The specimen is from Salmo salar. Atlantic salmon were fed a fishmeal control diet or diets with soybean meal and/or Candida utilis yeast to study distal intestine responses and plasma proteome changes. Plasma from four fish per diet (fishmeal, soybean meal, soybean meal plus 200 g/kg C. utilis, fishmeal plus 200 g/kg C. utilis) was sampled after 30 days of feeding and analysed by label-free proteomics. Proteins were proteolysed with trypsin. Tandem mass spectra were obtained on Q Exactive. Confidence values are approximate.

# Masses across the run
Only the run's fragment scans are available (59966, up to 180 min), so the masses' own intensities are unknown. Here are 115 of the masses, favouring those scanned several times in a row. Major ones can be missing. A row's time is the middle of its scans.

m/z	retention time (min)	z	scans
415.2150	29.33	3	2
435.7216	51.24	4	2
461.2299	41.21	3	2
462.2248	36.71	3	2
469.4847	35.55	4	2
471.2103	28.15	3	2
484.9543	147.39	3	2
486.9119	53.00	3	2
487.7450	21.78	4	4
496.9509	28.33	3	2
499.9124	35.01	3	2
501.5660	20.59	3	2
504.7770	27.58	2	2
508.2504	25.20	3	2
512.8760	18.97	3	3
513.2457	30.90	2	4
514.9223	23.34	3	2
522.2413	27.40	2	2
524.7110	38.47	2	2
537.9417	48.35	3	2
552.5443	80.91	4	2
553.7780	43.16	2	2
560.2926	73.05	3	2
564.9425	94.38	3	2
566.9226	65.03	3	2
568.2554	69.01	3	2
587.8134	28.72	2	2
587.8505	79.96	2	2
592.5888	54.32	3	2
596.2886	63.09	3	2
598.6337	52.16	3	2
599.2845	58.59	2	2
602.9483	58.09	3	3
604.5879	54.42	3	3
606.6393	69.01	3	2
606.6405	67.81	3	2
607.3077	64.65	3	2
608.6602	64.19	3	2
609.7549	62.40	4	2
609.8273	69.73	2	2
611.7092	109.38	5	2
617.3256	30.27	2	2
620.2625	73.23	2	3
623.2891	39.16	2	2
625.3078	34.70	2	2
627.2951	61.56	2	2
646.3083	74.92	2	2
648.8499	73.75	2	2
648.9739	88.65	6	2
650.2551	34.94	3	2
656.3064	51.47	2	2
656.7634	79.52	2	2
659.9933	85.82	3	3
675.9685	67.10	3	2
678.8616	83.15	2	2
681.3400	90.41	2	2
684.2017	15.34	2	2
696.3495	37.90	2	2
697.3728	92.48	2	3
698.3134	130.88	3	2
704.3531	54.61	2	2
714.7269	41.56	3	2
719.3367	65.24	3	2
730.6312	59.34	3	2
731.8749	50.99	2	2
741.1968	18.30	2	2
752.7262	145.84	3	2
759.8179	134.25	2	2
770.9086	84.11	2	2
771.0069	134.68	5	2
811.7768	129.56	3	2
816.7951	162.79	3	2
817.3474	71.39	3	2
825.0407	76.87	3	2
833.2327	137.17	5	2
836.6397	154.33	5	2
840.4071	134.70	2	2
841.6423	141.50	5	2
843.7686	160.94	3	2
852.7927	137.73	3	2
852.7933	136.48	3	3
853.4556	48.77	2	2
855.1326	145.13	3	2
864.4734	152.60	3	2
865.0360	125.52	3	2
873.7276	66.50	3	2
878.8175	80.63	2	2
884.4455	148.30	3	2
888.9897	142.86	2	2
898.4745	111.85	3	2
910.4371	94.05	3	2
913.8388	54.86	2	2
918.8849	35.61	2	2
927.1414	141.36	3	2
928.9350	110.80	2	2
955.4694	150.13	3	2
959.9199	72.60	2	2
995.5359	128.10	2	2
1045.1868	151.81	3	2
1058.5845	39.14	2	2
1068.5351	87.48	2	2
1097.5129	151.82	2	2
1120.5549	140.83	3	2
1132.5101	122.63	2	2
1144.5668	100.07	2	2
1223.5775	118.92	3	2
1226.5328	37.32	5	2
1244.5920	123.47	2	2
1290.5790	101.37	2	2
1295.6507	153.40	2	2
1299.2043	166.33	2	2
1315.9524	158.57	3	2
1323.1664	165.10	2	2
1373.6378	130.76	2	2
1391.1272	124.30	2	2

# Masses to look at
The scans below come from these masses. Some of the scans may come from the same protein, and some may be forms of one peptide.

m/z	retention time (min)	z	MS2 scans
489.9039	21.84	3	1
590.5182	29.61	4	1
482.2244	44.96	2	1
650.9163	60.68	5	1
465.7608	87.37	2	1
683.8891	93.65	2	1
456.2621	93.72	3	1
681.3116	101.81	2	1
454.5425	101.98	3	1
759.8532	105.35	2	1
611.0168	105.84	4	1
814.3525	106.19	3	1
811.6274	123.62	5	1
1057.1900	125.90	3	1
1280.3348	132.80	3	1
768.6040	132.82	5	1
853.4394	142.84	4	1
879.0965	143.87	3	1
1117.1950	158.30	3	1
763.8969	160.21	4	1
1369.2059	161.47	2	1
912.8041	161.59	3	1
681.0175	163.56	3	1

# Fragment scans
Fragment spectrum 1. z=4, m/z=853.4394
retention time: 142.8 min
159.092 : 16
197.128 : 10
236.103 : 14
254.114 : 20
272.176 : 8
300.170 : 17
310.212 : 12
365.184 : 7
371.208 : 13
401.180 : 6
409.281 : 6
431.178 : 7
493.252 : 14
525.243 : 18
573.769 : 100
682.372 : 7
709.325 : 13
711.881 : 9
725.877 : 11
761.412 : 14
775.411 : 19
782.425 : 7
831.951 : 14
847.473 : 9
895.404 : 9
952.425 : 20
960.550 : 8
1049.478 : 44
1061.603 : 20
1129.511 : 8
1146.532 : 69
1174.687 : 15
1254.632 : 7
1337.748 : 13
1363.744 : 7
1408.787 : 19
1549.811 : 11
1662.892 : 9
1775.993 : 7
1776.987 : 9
Match: VPVLLGVTNHEFGWILPSSFAPPGWSEGFNR [0.90]
From: Carboxylic ester hydrolase (ces3, A0A1S3KM69)
Peak identities:
493.252	y4
709.325	y6
895.404	y7
952.425	y8
1049.478	y9
525.243	y9(2+)
1146.532	y10
573.769	y10(2+)
197.128	b2
409.281	b4
1363.744	b13
682.372	b13(2+)
1549.811	b14
775.411	b14(2+)
1662.892	b15
831.951	b15(2+)
1775.993	b16
1129.511	y10-NH3
272.176	int WI-CO
300.170	int WI
310.212	int PVL
159.092	imm. W
1776.987	b16 iso1

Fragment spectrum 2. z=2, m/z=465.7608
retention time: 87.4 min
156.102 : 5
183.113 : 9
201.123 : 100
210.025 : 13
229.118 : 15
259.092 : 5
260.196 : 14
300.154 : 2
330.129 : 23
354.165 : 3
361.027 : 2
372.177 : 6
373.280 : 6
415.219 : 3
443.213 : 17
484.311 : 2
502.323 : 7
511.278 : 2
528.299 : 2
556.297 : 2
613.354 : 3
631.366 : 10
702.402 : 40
Match: DLAEELLK [0.99]
From: Carboxylic ester hydrolase (ces3, A0A1S3KM69)
Peak identities:
260.196	y2
373.280	y3
502.323	y4
631.366	y5
702.402	y6
229.118	b2
300.154	b3
484.311	y4-H2O
613.354	y5-H2O
201.123	a2
259.092	int EE
330.129	int AEE
354.165	int EEL-H2O
372.177	int EEL
443.213	int LAEE

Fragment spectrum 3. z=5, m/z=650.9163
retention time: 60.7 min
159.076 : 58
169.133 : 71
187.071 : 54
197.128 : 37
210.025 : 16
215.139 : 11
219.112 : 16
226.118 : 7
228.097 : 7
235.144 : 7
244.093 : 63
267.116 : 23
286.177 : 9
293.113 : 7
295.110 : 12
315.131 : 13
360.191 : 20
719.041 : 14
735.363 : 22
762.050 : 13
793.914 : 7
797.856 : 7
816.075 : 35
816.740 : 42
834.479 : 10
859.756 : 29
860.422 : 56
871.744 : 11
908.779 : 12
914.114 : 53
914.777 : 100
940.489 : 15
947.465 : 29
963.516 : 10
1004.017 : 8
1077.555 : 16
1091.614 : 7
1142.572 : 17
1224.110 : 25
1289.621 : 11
Match: DAGAPVYMYEFQHRPEMHKETRPSFVK [0.90]
From: Carboxylic ester hydrolase (ces3, A0A1S3KM69)
Peak identities:
197.128	y3(2+)
834.479	y7
963.516	y8
1091.614	y9
1004.017	y16(2+)
1077.555	y17(2+)
816.075	y19(3+)
859.756	y20(3+)
914.114	y21(3+)
187.071	b2
244.093	b3
315.131	b4
159.076	a2
226.118	int GAP
267.116	int YM-CO
293.113	int YE
295.110	int YM
360.191	int PVY

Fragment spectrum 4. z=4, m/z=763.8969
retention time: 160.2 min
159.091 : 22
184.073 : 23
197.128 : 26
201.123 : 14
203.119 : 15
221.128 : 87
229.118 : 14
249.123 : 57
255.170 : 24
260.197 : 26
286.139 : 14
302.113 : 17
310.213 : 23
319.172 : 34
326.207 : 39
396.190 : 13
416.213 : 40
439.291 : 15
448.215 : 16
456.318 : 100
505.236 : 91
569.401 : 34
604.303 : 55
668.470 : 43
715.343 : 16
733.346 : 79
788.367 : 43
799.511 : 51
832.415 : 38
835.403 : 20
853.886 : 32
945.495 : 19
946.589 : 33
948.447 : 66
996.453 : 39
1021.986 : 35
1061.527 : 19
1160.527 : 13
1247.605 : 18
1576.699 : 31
Match: DAKTPEDIRDGFTEMLGDLFMVLPVIK isolated at M+2 [0.90]
From: Carboxylic ester hydrolase (ces3, A0A1S3KM69)
Peak identities:
260.197	y2
456.318	y4
569.401	y5
668.470	y6
799.511	y7
416.213	b4
788.367	b14(2+)
853.886	b15(2+)
996.453	b18(2+)
439.291	y4-NH3
286.139	int LGD
310.213	int VLP

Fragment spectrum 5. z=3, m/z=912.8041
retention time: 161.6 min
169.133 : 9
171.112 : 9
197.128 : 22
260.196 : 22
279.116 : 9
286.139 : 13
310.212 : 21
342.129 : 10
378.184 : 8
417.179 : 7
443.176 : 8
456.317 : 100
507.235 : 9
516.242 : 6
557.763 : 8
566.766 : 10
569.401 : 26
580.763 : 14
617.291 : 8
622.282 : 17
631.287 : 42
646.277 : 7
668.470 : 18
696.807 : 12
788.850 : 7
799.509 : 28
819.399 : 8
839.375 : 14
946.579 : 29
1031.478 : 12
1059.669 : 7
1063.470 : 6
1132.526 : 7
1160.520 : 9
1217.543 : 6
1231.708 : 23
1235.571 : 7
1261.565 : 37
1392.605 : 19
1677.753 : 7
Match: TPEDIRDGFTEMLGDLFMVLPVIK [0.99]
From: Carboxylic ester hydrolase (ces3, A0A1S3KM69)
Peak identities:
260.196	y2
456.317	y4
569.401	y5
668.470	y6
799.509	y7
946.579	y8
1059.669	y9
1231.708	y11
443.176	b4
1031.478	b9
516.242	b9(2+)
1132.526	b10
566.766	b10(2+)
1261.565	b11
631.287	b11(2+)
1392.605	b12
696.807	b12(2+)
1677.753	b15
839.375	b15(2+)
507.235	b9-H2O(2+)
557.763	b10-H2O(2+)
622.282	b11-H2O(2+)
171.112	a2
169.133	int PV-CO
197.128	int PV
279.116	int FM
286.139	int LGD
310.212	int VLP
342.129	int PED
378.184	int FMV
417.179	int MLGD

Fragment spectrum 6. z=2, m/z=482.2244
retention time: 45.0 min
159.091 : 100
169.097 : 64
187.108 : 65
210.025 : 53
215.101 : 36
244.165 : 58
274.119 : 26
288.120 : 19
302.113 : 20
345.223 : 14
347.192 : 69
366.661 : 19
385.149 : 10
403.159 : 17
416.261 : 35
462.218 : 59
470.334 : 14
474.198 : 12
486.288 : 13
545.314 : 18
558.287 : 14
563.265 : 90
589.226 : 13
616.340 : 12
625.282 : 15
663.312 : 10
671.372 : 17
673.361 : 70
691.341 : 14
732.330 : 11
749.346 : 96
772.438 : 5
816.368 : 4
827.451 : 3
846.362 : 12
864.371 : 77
Match: VDWTDAEK [0.99]
From: Hemoglobin subunit beta-1 (HBB1, C0H824) (or a close relative)
Peak identities:
347.192	y3
462.218	y4
563.265	y5
749.346	y6
864.371	y7
215.101	b2
366.661	y6-NH3(2+)
846.362	y7-H2O
187.108	a2
274.119	int DW-CO
288.120	int TDA
302.113	int DW
385.149	int DWT-H2O
403.159	int DWT
474.198	int WTDA
159.091	imm. W

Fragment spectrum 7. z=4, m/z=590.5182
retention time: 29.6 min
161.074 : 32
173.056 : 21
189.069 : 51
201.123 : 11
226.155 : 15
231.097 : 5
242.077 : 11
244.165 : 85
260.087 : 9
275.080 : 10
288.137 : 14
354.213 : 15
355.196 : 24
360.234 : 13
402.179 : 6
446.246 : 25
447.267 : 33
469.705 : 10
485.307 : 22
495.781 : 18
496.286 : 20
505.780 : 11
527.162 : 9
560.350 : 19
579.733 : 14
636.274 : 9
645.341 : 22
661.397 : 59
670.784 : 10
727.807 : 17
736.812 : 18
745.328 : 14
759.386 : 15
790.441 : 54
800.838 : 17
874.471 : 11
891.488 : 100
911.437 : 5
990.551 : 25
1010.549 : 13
Match: DGSTC[Carbamidomethyl]SAGRHELSNQNC[Carbamidomethyl]LQPK [0.90]
From: L-rhamnose-binding lectin CSL1 isoform X1 (LOC106608489, A0A1S3SC33)
Peak identities:
244.165	y2
485.307	y4
645.341	y5
759.386	y6
173.056	b2
260.087	b3
579.733	b11(2+)
636.274	b12(2+)
736.812	b14(2+)
800.838	b15(2+)
226.155	y2-H2O
354.213	y3-H2O
355.196	y3-NH3
911.437	y16-NH3(2+)
242.077	b3-H2O
670.784	b13-H2O(2+)
727.807	b14-H2O(2+)
402.179	int C[Carbamidomethyl]LQ
Probable second peptide in the scan: GMVTETISGKR/2 at m/z 589.81, with b2 189.069, b3 288.137, y3 360.234, y4 447.267, y5 560.350, y6 661.397, y7 790.441, y8 891.488, y9 990.551

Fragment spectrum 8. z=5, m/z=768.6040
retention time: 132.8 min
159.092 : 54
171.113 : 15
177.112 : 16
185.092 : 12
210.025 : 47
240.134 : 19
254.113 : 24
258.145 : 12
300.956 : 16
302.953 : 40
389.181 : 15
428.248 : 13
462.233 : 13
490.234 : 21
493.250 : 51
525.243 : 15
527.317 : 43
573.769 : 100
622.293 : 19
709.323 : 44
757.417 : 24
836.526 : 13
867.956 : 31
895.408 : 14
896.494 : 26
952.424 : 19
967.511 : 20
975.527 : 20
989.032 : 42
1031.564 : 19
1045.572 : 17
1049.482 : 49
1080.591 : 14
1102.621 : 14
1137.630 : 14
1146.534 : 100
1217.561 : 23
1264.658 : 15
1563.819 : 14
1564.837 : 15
Match: AVEKVPVLLGVTNHEFGWILPSSFAPPGWSEGFNR isolated at M+1 [0.90]
From: Carboxylic ester hydrolase (ces3, A0A1S3KM69)
Peak identities:
493.250	y4
622.293	y5
709.323	y6
895.408	y7
952.424	y8
1049.482	y9
525.243	y9(2+)
1146.534	y10
573.769	y10(2+)
1217.561	y11
171.113	b2
428.248	b4
527.317	b5
836.526	b8
989.032	b18(2+)
1045.572	b19(2+)
185.092	int PS
240.134	int EK-H2O
258.145	int EK
159.092	imm. W

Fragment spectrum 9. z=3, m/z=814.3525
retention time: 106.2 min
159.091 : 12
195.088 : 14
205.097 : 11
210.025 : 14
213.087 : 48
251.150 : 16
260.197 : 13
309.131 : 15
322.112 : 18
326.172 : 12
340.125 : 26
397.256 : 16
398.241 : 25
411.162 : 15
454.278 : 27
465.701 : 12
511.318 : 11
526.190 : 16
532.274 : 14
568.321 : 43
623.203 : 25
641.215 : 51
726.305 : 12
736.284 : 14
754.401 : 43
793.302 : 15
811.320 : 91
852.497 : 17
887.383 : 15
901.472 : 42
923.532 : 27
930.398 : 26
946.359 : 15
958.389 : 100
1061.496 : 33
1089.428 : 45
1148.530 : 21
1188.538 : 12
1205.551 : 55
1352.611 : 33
Match: SDHADDIGFMFGSC[Carbamidomethyl]FWNGHIK [0.99]
From: Carboxylic ester hydrolase (ces3, A0A1S3KM69)
Peak identities:
260.197	y2
397.256	y3
454.278	y4
568.321	y5
754.401	y6
901.472	y7
1061.496	y8
1148.530	y9
1205.551	y10
1352.611	y11
340.125	b3
411.162	b4
526.190	b5
641.215	b6
811.320	b8
958.389	b9
1089.428	b10
1188.538	y10-NH3
322.112	b3-H2O
623.203	b6-H2O
736.284	b7-H2O
793.302	b8-H2O
930.398	a9
195.088	int GH
205.097	int GF
251.150	int HI
309.131	int NGH
159.091	imm. W

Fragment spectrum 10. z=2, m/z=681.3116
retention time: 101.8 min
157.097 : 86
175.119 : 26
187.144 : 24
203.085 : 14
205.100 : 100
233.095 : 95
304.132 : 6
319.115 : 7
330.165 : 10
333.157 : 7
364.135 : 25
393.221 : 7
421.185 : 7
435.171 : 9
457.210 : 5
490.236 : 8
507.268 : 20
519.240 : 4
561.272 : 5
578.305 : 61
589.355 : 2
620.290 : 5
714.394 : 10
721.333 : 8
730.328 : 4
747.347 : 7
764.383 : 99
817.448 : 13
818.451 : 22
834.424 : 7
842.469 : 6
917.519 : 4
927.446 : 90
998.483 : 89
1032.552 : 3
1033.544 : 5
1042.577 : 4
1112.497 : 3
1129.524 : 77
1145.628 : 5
Match: TMMAYWANFAR [0.99]
From: Carboxylic ester hydrolase (ces3, A0A1S3KM69)
Peak identities:
175.119	y1
393.221	y3
507.268	y4
578.305	y5
764.383	y6
927.446	y7
998.483	y8
1129.524	y9
233.095	b2
364.135	b3
435.171	b4
490.236	y4-NH3
561.272	y5-NH3
1112.497	y9-NH3
205.100	a2
203.085	int MA
333.157	int ANF
421.185	int AYW

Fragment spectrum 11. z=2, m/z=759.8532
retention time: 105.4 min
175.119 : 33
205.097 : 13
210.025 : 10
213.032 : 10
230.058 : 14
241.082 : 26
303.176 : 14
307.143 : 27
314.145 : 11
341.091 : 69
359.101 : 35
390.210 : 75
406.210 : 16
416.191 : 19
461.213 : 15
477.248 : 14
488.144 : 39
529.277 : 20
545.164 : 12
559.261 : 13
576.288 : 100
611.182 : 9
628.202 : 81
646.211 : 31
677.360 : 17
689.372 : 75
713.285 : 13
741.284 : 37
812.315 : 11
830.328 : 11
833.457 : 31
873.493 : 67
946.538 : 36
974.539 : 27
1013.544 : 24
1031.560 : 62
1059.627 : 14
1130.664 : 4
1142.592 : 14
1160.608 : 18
Match: C[Carbamidomethyl]SQ[Ammonia-loss]EGTLALWSQR [0.75]
From: L-rhamnose-binding lectin CSL1 isoform X1 (LOC106608489, A0A1S3SC33), if the peptide is right
Peak identities:
175.119	y1
303.176	y2
390.210	y3
576.288	y4
689.372	y5
873.493	y7
974.539	y8
1031.560	y9
1160.608	y10
359.101	b3
488.144	b4
545.164	b5
646.211	b6
830.328	b8
559.261	y4-NH3
1013.544	y9-H2O
1142.592	y10-H2O
230.058	b2-H2O
341.091	b3-H2O
628.202	b6-H2O
741.284	b7-H2O
812.315	b8-H2O
241.082	int Q[Ammonia-loss]E

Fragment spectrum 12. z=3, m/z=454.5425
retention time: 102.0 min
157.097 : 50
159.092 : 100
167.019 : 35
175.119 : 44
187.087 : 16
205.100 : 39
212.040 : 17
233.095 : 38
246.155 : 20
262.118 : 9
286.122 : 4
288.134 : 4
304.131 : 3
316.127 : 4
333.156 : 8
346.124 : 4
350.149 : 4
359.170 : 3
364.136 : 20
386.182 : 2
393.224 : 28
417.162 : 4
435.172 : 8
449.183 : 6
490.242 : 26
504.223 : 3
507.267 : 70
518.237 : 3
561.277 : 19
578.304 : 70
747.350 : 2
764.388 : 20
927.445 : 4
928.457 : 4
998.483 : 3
The same neutral mass as scan 10, in a different charge state and at about the same time. Recurring here: scan 10's b4, y1, y3, y4, y5, y6, y7 and y8.
Match: TMMAYWANFAR [0.99]
From: Carboxylic ester hydrolase (ces3, A0A1S3KM69)
Peak identities:
175.119	y1
246.155	y2
393.224	y3
507.267	y4
578.304	y5
764.388	y6
927.445	y7
998.483	y8
233.095	b2
364.136	b3
435.172	b4
490.242	y4-NH3
561.277	y5-NH3
747.350	y6-NH3
346.124	b3-H2O
417.162	b4-H2O
205.100	a2
262.118	int NF
333.156	int ANF
350.149	int YW
159.092	imm. W

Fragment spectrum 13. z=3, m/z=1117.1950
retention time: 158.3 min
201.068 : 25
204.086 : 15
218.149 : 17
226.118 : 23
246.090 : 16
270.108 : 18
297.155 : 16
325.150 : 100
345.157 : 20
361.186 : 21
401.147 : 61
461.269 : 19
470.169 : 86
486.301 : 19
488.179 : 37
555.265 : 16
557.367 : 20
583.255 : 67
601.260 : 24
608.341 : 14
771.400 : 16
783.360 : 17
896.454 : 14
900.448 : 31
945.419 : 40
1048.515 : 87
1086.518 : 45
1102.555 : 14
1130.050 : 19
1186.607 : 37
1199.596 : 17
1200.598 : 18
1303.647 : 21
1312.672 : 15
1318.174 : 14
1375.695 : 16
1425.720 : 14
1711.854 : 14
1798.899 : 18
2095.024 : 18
Match: [Gln->pyro-Glu]-QSAMSIMNVFYPAGASGLNDLIADEYFKDAK [0.99]
From: Carboxylic ester hydrolase (ces3, A0A1S3KM69)
Peak identities:
218.149	y2
461.269	y4
608.341	y5
771.400	y6
900.448	y7
1086.518	y9
1199.596	y10
1312.672	y11
1711.854	y15
1798.899	y16
2095.024	y20
270.108	b3
401.147	b4
488.179	b5
601.260	b6
945.419	b9
470.169	b5-H2O
583.255	b6-H2O
226.118	int PAG
246.090	int MN
297.155	int PAGA
345.157	int MNV
361.186	int NVF
1200.598	y10 iso1

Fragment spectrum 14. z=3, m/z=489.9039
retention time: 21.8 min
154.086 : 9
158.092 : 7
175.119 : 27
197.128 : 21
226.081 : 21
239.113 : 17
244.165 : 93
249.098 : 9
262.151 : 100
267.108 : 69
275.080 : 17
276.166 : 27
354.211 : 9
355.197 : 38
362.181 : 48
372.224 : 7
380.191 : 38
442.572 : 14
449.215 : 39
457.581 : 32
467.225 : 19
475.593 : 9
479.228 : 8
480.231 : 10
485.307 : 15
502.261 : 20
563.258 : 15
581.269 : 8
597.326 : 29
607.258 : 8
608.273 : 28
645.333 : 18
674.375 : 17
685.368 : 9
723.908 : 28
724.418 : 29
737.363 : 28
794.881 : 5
Against scan 7, the neutral mass is about 891.35 Da lighter. The peaks in common include that scan's y2, y4 and y5.
Match: HELSNQNC[Carbamidomethyl]LQPK [0.99]
From: L-rhamnose-binding lectin CSL1 isoform X1 (LOC106608489, A0A1S3SC33)
Peak identities:
244.165	y2
372.224	y3
485.307	y4
645.333	y5
267.108	b2
380.191	b3
467.225	b4
581.269	b5
354.211	y3-H2O
355.197	y3-NH3
249.098	b2-H2O
362.181	b3-H2O
449.215	b4-H2O
563.258	b5-H2O
239.113	a2
275.080	int NC[Carbamidomethyl]

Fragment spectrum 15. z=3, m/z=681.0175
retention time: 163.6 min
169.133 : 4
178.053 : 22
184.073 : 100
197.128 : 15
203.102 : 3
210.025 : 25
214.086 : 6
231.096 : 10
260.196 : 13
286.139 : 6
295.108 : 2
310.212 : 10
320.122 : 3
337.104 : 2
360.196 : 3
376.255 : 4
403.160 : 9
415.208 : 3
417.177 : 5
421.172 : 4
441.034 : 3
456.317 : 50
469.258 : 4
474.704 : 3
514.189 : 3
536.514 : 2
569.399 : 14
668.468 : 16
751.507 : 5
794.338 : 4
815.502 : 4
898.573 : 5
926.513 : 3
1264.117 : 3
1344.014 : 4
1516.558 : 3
Compared with scan 5, this peptide measures about 695.36 Da lighter. Recurring here: that scan's y2, y4, y5 and y6.
Match: DGFTEMLGDLFM[Oxidation]VLPVIK [0.90]
From: Carboxylic ester hydrolase (ces3, A0A1S3KM69)
Peak identities:
260.196	y2
456.317	y4
569.399	y5
668.468	y6
815.502	y7
320.122	b3
421.172	b4
794.338	b7
751.507	y7-CH4SO
898.573	y8-CH4SO
403.160	b4-H2O
286.139	int LGD
310.212	int VLP
360.196	int M[Oxidation]VL
417.177	int MLGD

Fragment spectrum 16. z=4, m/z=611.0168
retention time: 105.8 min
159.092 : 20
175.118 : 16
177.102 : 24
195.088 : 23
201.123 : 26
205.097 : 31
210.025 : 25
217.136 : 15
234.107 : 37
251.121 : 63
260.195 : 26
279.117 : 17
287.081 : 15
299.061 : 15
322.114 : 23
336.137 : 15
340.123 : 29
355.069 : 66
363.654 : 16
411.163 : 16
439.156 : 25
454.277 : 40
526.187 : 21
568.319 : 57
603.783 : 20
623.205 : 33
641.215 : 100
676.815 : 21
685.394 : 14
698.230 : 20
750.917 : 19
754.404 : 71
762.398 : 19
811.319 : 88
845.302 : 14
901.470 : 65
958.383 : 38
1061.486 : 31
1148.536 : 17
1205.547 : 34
The same neutral mass as scan 9, in a different charge state and at about the same time. The peaks in common include scan 9's y2, y4, y5, y6, y7, y8, y9 and y10.
Match: SDHADDIGFMFGSC[Carbamidomethyl]FWNGHIK [0.99]
From: Carboxylic ester hydrolase (ces3, A0A1S3KM69)
Peak identities:
260.195	y2
454.277	y4
568.319	y5
754.404	y6
901.470	y7
1061.486	y8
1148.536	y9
1205.547	y10
676.815	y11(2+)
340.123	b3
411.163	b4
526.187	b5
641.215	b6
811.319	b8
958.383	b9
322.114	b3-H2O
623.205	b6-H2O
177.102	int GF-CO
195.088	int GH
205.097	int GF
251.121	int FM-CO
279.117	int FM
336.137	int GFM
439.156	int DHAD
159.092	imm. W

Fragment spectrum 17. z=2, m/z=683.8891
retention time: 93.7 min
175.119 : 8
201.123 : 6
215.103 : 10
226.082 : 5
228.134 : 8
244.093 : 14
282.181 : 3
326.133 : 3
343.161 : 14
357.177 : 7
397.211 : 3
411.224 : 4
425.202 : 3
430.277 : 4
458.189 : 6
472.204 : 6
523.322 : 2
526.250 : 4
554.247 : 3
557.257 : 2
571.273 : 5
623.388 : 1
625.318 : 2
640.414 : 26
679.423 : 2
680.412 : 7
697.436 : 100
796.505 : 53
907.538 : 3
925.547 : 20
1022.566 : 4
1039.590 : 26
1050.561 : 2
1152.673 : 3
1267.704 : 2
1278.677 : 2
Match: VDINEVGPLALAR [0.99]
From: Hemoglobin subunit beta-1 (HBB1, C0H824) (or a close relative)
Peak identities:
175.119	y1
430.277	y4
640.414	y6
697.436	y7
796.505	y8
925.547	y9
1039.590	y10
1152.673	y11
1267.704	y12
215.103	b2
571.273	b5
623.388	y6-NH3
680.412	y7-NH3
907.538	y9-H2O
1022.566	y10-NH3
425.202	b4-NH3
554.247	b5-NH3
226.082	int NE-H2O
228.134	int IN
244.093	int NE
282.181	int PLA
343.161	int DIN
357.177	int INE
472.204	int DINE

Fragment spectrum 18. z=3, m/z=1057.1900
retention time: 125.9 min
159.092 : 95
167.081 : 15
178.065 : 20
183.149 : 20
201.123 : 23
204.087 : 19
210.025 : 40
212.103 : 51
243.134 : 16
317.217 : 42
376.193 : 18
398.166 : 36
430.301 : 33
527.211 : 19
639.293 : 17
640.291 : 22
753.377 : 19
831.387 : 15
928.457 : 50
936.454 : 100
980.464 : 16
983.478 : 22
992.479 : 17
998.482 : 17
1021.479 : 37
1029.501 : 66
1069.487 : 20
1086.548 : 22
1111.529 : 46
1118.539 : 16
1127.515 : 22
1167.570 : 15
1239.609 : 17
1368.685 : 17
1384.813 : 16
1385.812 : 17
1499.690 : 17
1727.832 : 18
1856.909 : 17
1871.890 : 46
Match: TGSPNGEELILWPLYDQKEEYM[Oxidation]ELGLK isolated at M+1 [0.75]; TGSPN[Deamidated]GEELILWPLYDQKEEYM[Oxidation]ELGLK [0.10]
Either deamidation, or the instrument picked a heavier isotope.
From: Carboxylic ester hydrolase (ces3, A0A1S3KM69)
Peak identities, taking the likeliest candidate:
317.217	y3
430.301	y4
1127.515	y9
831.387	y13(2+)
1871.890	y15
936.454	y15(2+)
1029.501	y16(2+)
998.482	b10
980.464	b10-H2O
398.166	int PNGE
527.211	int PNGEE
640.291	int PNGEEL
159.092	imm. W

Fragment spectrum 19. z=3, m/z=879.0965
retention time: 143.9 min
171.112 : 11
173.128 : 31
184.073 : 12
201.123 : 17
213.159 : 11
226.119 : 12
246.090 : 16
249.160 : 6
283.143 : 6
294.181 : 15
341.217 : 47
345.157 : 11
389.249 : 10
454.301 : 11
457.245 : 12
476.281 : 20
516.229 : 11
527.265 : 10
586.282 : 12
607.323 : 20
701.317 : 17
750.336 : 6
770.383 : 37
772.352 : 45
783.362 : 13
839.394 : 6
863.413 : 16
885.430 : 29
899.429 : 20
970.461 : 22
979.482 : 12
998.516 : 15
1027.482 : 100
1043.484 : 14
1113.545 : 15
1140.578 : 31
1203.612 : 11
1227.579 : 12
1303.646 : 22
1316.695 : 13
Match: SIMNVFYPAGASGLNDLIADEYFK [0.90]
From: Carboxylic ester hydrolase (ces3, A0A1S3KM69)
Peak identities:
294.181	y2
457.245	y3
586.282	y4
701.317	y5
772.352	y6
885.430	y7
998.516	y8
1113.545	y9
1227.579	y10
201.123	b2
527.265	b5-H2O
173.128	a2
226.119	int PAG
345.157	int MNV

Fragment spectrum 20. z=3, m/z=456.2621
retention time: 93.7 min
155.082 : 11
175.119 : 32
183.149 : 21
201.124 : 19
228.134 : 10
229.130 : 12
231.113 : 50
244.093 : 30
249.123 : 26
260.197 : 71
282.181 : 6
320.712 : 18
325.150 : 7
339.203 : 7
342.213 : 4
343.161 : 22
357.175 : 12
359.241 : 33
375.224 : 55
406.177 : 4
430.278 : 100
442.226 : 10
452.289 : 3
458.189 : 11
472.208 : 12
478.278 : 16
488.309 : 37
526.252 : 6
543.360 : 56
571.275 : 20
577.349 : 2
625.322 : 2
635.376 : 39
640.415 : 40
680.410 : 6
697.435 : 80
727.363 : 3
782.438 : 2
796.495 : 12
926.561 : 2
Same neutral mass as scan 17, in a different charge state and at about the same time. Shared peaks include that scan's b5, y1, y4, y6 and y7.
Match: VDINEVGPLALAR [0.99]
From: Hemoglobin subunit beta-1 (HBB1, C0H824) (or a close relative)
Peak identities:
175.119	y1
359.241	y3
430.278	y4
543.360	y5
640.415	y6
320.712	y6(2+)
697.435	y7
442.226	b4
571.275	b5
727.363	b7
229.130	y2-NH3
342.213	y3-NH3
680.410	y7-NH3
155.082	int GP
228.134	int IN
244.093	int NE
282.181	int PLA
339.203	int GPLA
343.161	int DIN
357.175	int INE
472.208	int DINE

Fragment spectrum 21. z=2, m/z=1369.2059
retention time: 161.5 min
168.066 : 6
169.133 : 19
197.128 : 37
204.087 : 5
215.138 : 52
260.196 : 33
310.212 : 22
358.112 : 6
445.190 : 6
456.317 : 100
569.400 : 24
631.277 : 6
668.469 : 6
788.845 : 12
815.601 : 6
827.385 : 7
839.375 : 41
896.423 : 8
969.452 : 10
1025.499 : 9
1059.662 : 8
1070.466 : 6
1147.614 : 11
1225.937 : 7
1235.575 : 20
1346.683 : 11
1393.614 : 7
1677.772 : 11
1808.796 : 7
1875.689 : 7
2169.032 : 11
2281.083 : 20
Match: TPEDIRDGFTEMLGDLFMVLPVIK isolated at M+1 [0.90]
From: Carboxylic ester hydrolase (ces3, A0A1S3KM69)
Peak identities:
260.196	y2
456.317	y4
569.400	y5
668.469	y6
1059.662	y9
1147.614	y20(2+)
827.385	b7
839.375	b15(2+)
969.452	b17(2+)
2281.083	b20
169.133	int PV-CO
197.128	int PV
310.212	int VLP

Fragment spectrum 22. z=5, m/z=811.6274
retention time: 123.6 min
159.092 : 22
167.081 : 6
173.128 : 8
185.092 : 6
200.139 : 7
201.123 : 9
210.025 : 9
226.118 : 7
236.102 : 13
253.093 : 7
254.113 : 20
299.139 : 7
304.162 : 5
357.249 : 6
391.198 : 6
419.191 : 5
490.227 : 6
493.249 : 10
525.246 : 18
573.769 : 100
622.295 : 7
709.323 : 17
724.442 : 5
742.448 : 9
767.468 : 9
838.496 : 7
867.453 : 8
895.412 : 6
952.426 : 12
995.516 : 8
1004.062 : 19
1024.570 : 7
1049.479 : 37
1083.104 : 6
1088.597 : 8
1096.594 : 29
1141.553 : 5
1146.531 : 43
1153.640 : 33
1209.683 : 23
Match: SKAVEKVPVLLGVTNHEFGWILPSSFAPPGWSEGFNR isolated at M+1 [0.90]
From: Carboxylic ester hydrolase (ces3, A0A1S3KM69)
Peak identities:
493.249	y4
622.295	y5
709.323	y6
895.412	y7
952.426	y8
1049.479	y9
525.246	y9(2+)
1146.531	y10
573.769	y10(2+)
742.448	b7
1096.594	b20(2+)
1209.683	b22(2+)
724.442	b7-H2O
167.081	int PS-H2O
173.128	int VT-CO
185.092	int PS
200.139	int KA
201.123	int VT
419.191	int PSSF
490.227	int PSSFA
159.092	imm. W

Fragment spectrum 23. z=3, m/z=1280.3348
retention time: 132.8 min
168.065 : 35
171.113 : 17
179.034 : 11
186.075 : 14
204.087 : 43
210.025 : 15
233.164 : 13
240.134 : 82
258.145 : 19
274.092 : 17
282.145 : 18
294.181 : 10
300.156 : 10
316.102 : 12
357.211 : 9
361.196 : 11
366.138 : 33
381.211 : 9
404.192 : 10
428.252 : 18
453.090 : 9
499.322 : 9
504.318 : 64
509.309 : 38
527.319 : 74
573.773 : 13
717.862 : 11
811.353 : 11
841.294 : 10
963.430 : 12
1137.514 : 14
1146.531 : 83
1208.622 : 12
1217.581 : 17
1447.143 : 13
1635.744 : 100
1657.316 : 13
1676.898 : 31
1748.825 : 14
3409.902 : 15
Match: AVEKVPVLLGVTNHEFGWILPSSFAPPGWSEGFNR isolated at M+1 [0.55]
From: Carboxylic ester hydrolase (ces3, A0A1S3KM69), if the peptide is right
Peak identities:
1146.531	y10
573.773	y10(2+)
1217.581	y11
1635.744	y15
1748.825	y16
171.113	b2
300.156	b3
428.252	b4
527.319	b5
282.145	b3-H2O
509.309	b5-H2O
499.322	a5
240.134	int EK-H2O
258.145	int EK
357.211	int VEK

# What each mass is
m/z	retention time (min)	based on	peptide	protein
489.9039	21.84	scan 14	HELSNQNC[Carbamidomethyl]LQPK	L-rhamnose-binding lectin CSL1 isoform X1 (A0A1S3SC33)
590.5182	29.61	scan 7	DGSTC[Carbamidomethyl]SAGRHELSNQNC[Carbamidomethyl]LQPK	L-rhamnose-binding lectin CSL1 isoform X1 (A0A1S3SC33)
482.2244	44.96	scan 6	VDWTDAEK	HBB1 (or a close relative)
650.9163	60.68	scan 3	DAGAPVYMYEFQHRPEMHKETRPSFVK	ces3
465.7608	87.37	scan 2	DLAEELLK	ces3
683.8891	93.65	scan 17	VDINEVGPLALAR	HBB1 (or a close relative)
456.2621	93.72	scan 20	VDINEVGPLALAR	HBB1 (or a close relative)
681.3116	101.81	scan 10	TMMAYWANFAR	ces3
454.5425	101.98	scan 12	TMMAYWANFAR	ces3
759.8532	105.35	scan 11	C[Carbamidomethyl]SQ[Ammonia-loss]EGTLALWSQR (uncertain)	L-rhamnose-binding lectin CSL1 isoform X1 (A0A1S3SC33), if the peptide is right
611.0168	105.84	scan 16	SDHADDIGFMFGSC[Carbamidomethyl]FWNGHIK	ces3
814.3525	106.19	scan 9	SDHADDIGFMFGSC[Carbamidomethyl]FWNGHIK	ces3
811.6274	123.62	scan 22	SKAVEKVPVLLGVTNHEFGWILPSSFAPPGWSEGFNR isolated at M+1	ces3
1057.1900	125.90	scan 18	TGSPNGEELILWPLYDQKEEYM[Oxidation]ELGLK isolated at M+1 (uncertain)	ces3
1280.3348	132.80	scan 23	AVEKVPVLLGVTNHEFGWILPSSFAPPGWSEGFNR isolated at M+1 (uncertain)	ces3, if the peptide is right
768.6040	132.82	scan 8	AVEKVPVLLGVTNHEFGWILPSSFAPPGWSEGFNR isolated at M+1	ces3
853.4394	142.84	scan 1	VPVLLGVTNHEFGWILPSSFAPPGWSEGFNR	ces3
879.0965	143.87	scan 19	SIMNVFYPAGASGLNDLIADEYFK	ces3
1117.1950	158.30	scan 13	[Gln->pyro-Glu]-QSAMSIMNVFYPAGASGLNDLIADEYFKDAK	ces3
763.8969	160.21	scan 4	DAKTPEDIRDGFTEMLGDLFMVLPVIK isolated at M+2	ces3
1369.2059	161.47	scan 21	TPEDIRDGFTEMLGDLFMVLPVIK isolated at M+1	ces3
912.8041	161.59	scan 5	TPEDIRDGFTEMLGDLFMVLPVIK	ces3
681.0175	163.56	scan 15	DGFTEMLGDLFM[Oxidation]VLPVIK	ces3

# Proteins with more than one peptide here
- Scans 1, 2, 3, 4, 5, 8, 9, 10, 12, 13, 15, 16, 18, 19, 21 and 22: 13 peptides of Carboxylic ester hydrolase (ces3, A0A1S3KM69). These scans cover residues 330-429, 436-483 and 498-535 of its 569 residues. Scan 23 may belong here too.
- Scans 6, 17 and 20: 2 peptides of Hemoglobin subunit beta-1 (HBB1, C0H824). These scans cover residues 69-76 and 86-98 of its 214 residues.
- Scans 7 and 14: 2 peptides of L-rhamnose-binding lectin CSL1 isoform X1 (LOC106608489, A0A1S3SC33). These scans cover residues 258-278 of its 325 residues. Scan 11 may belong here too.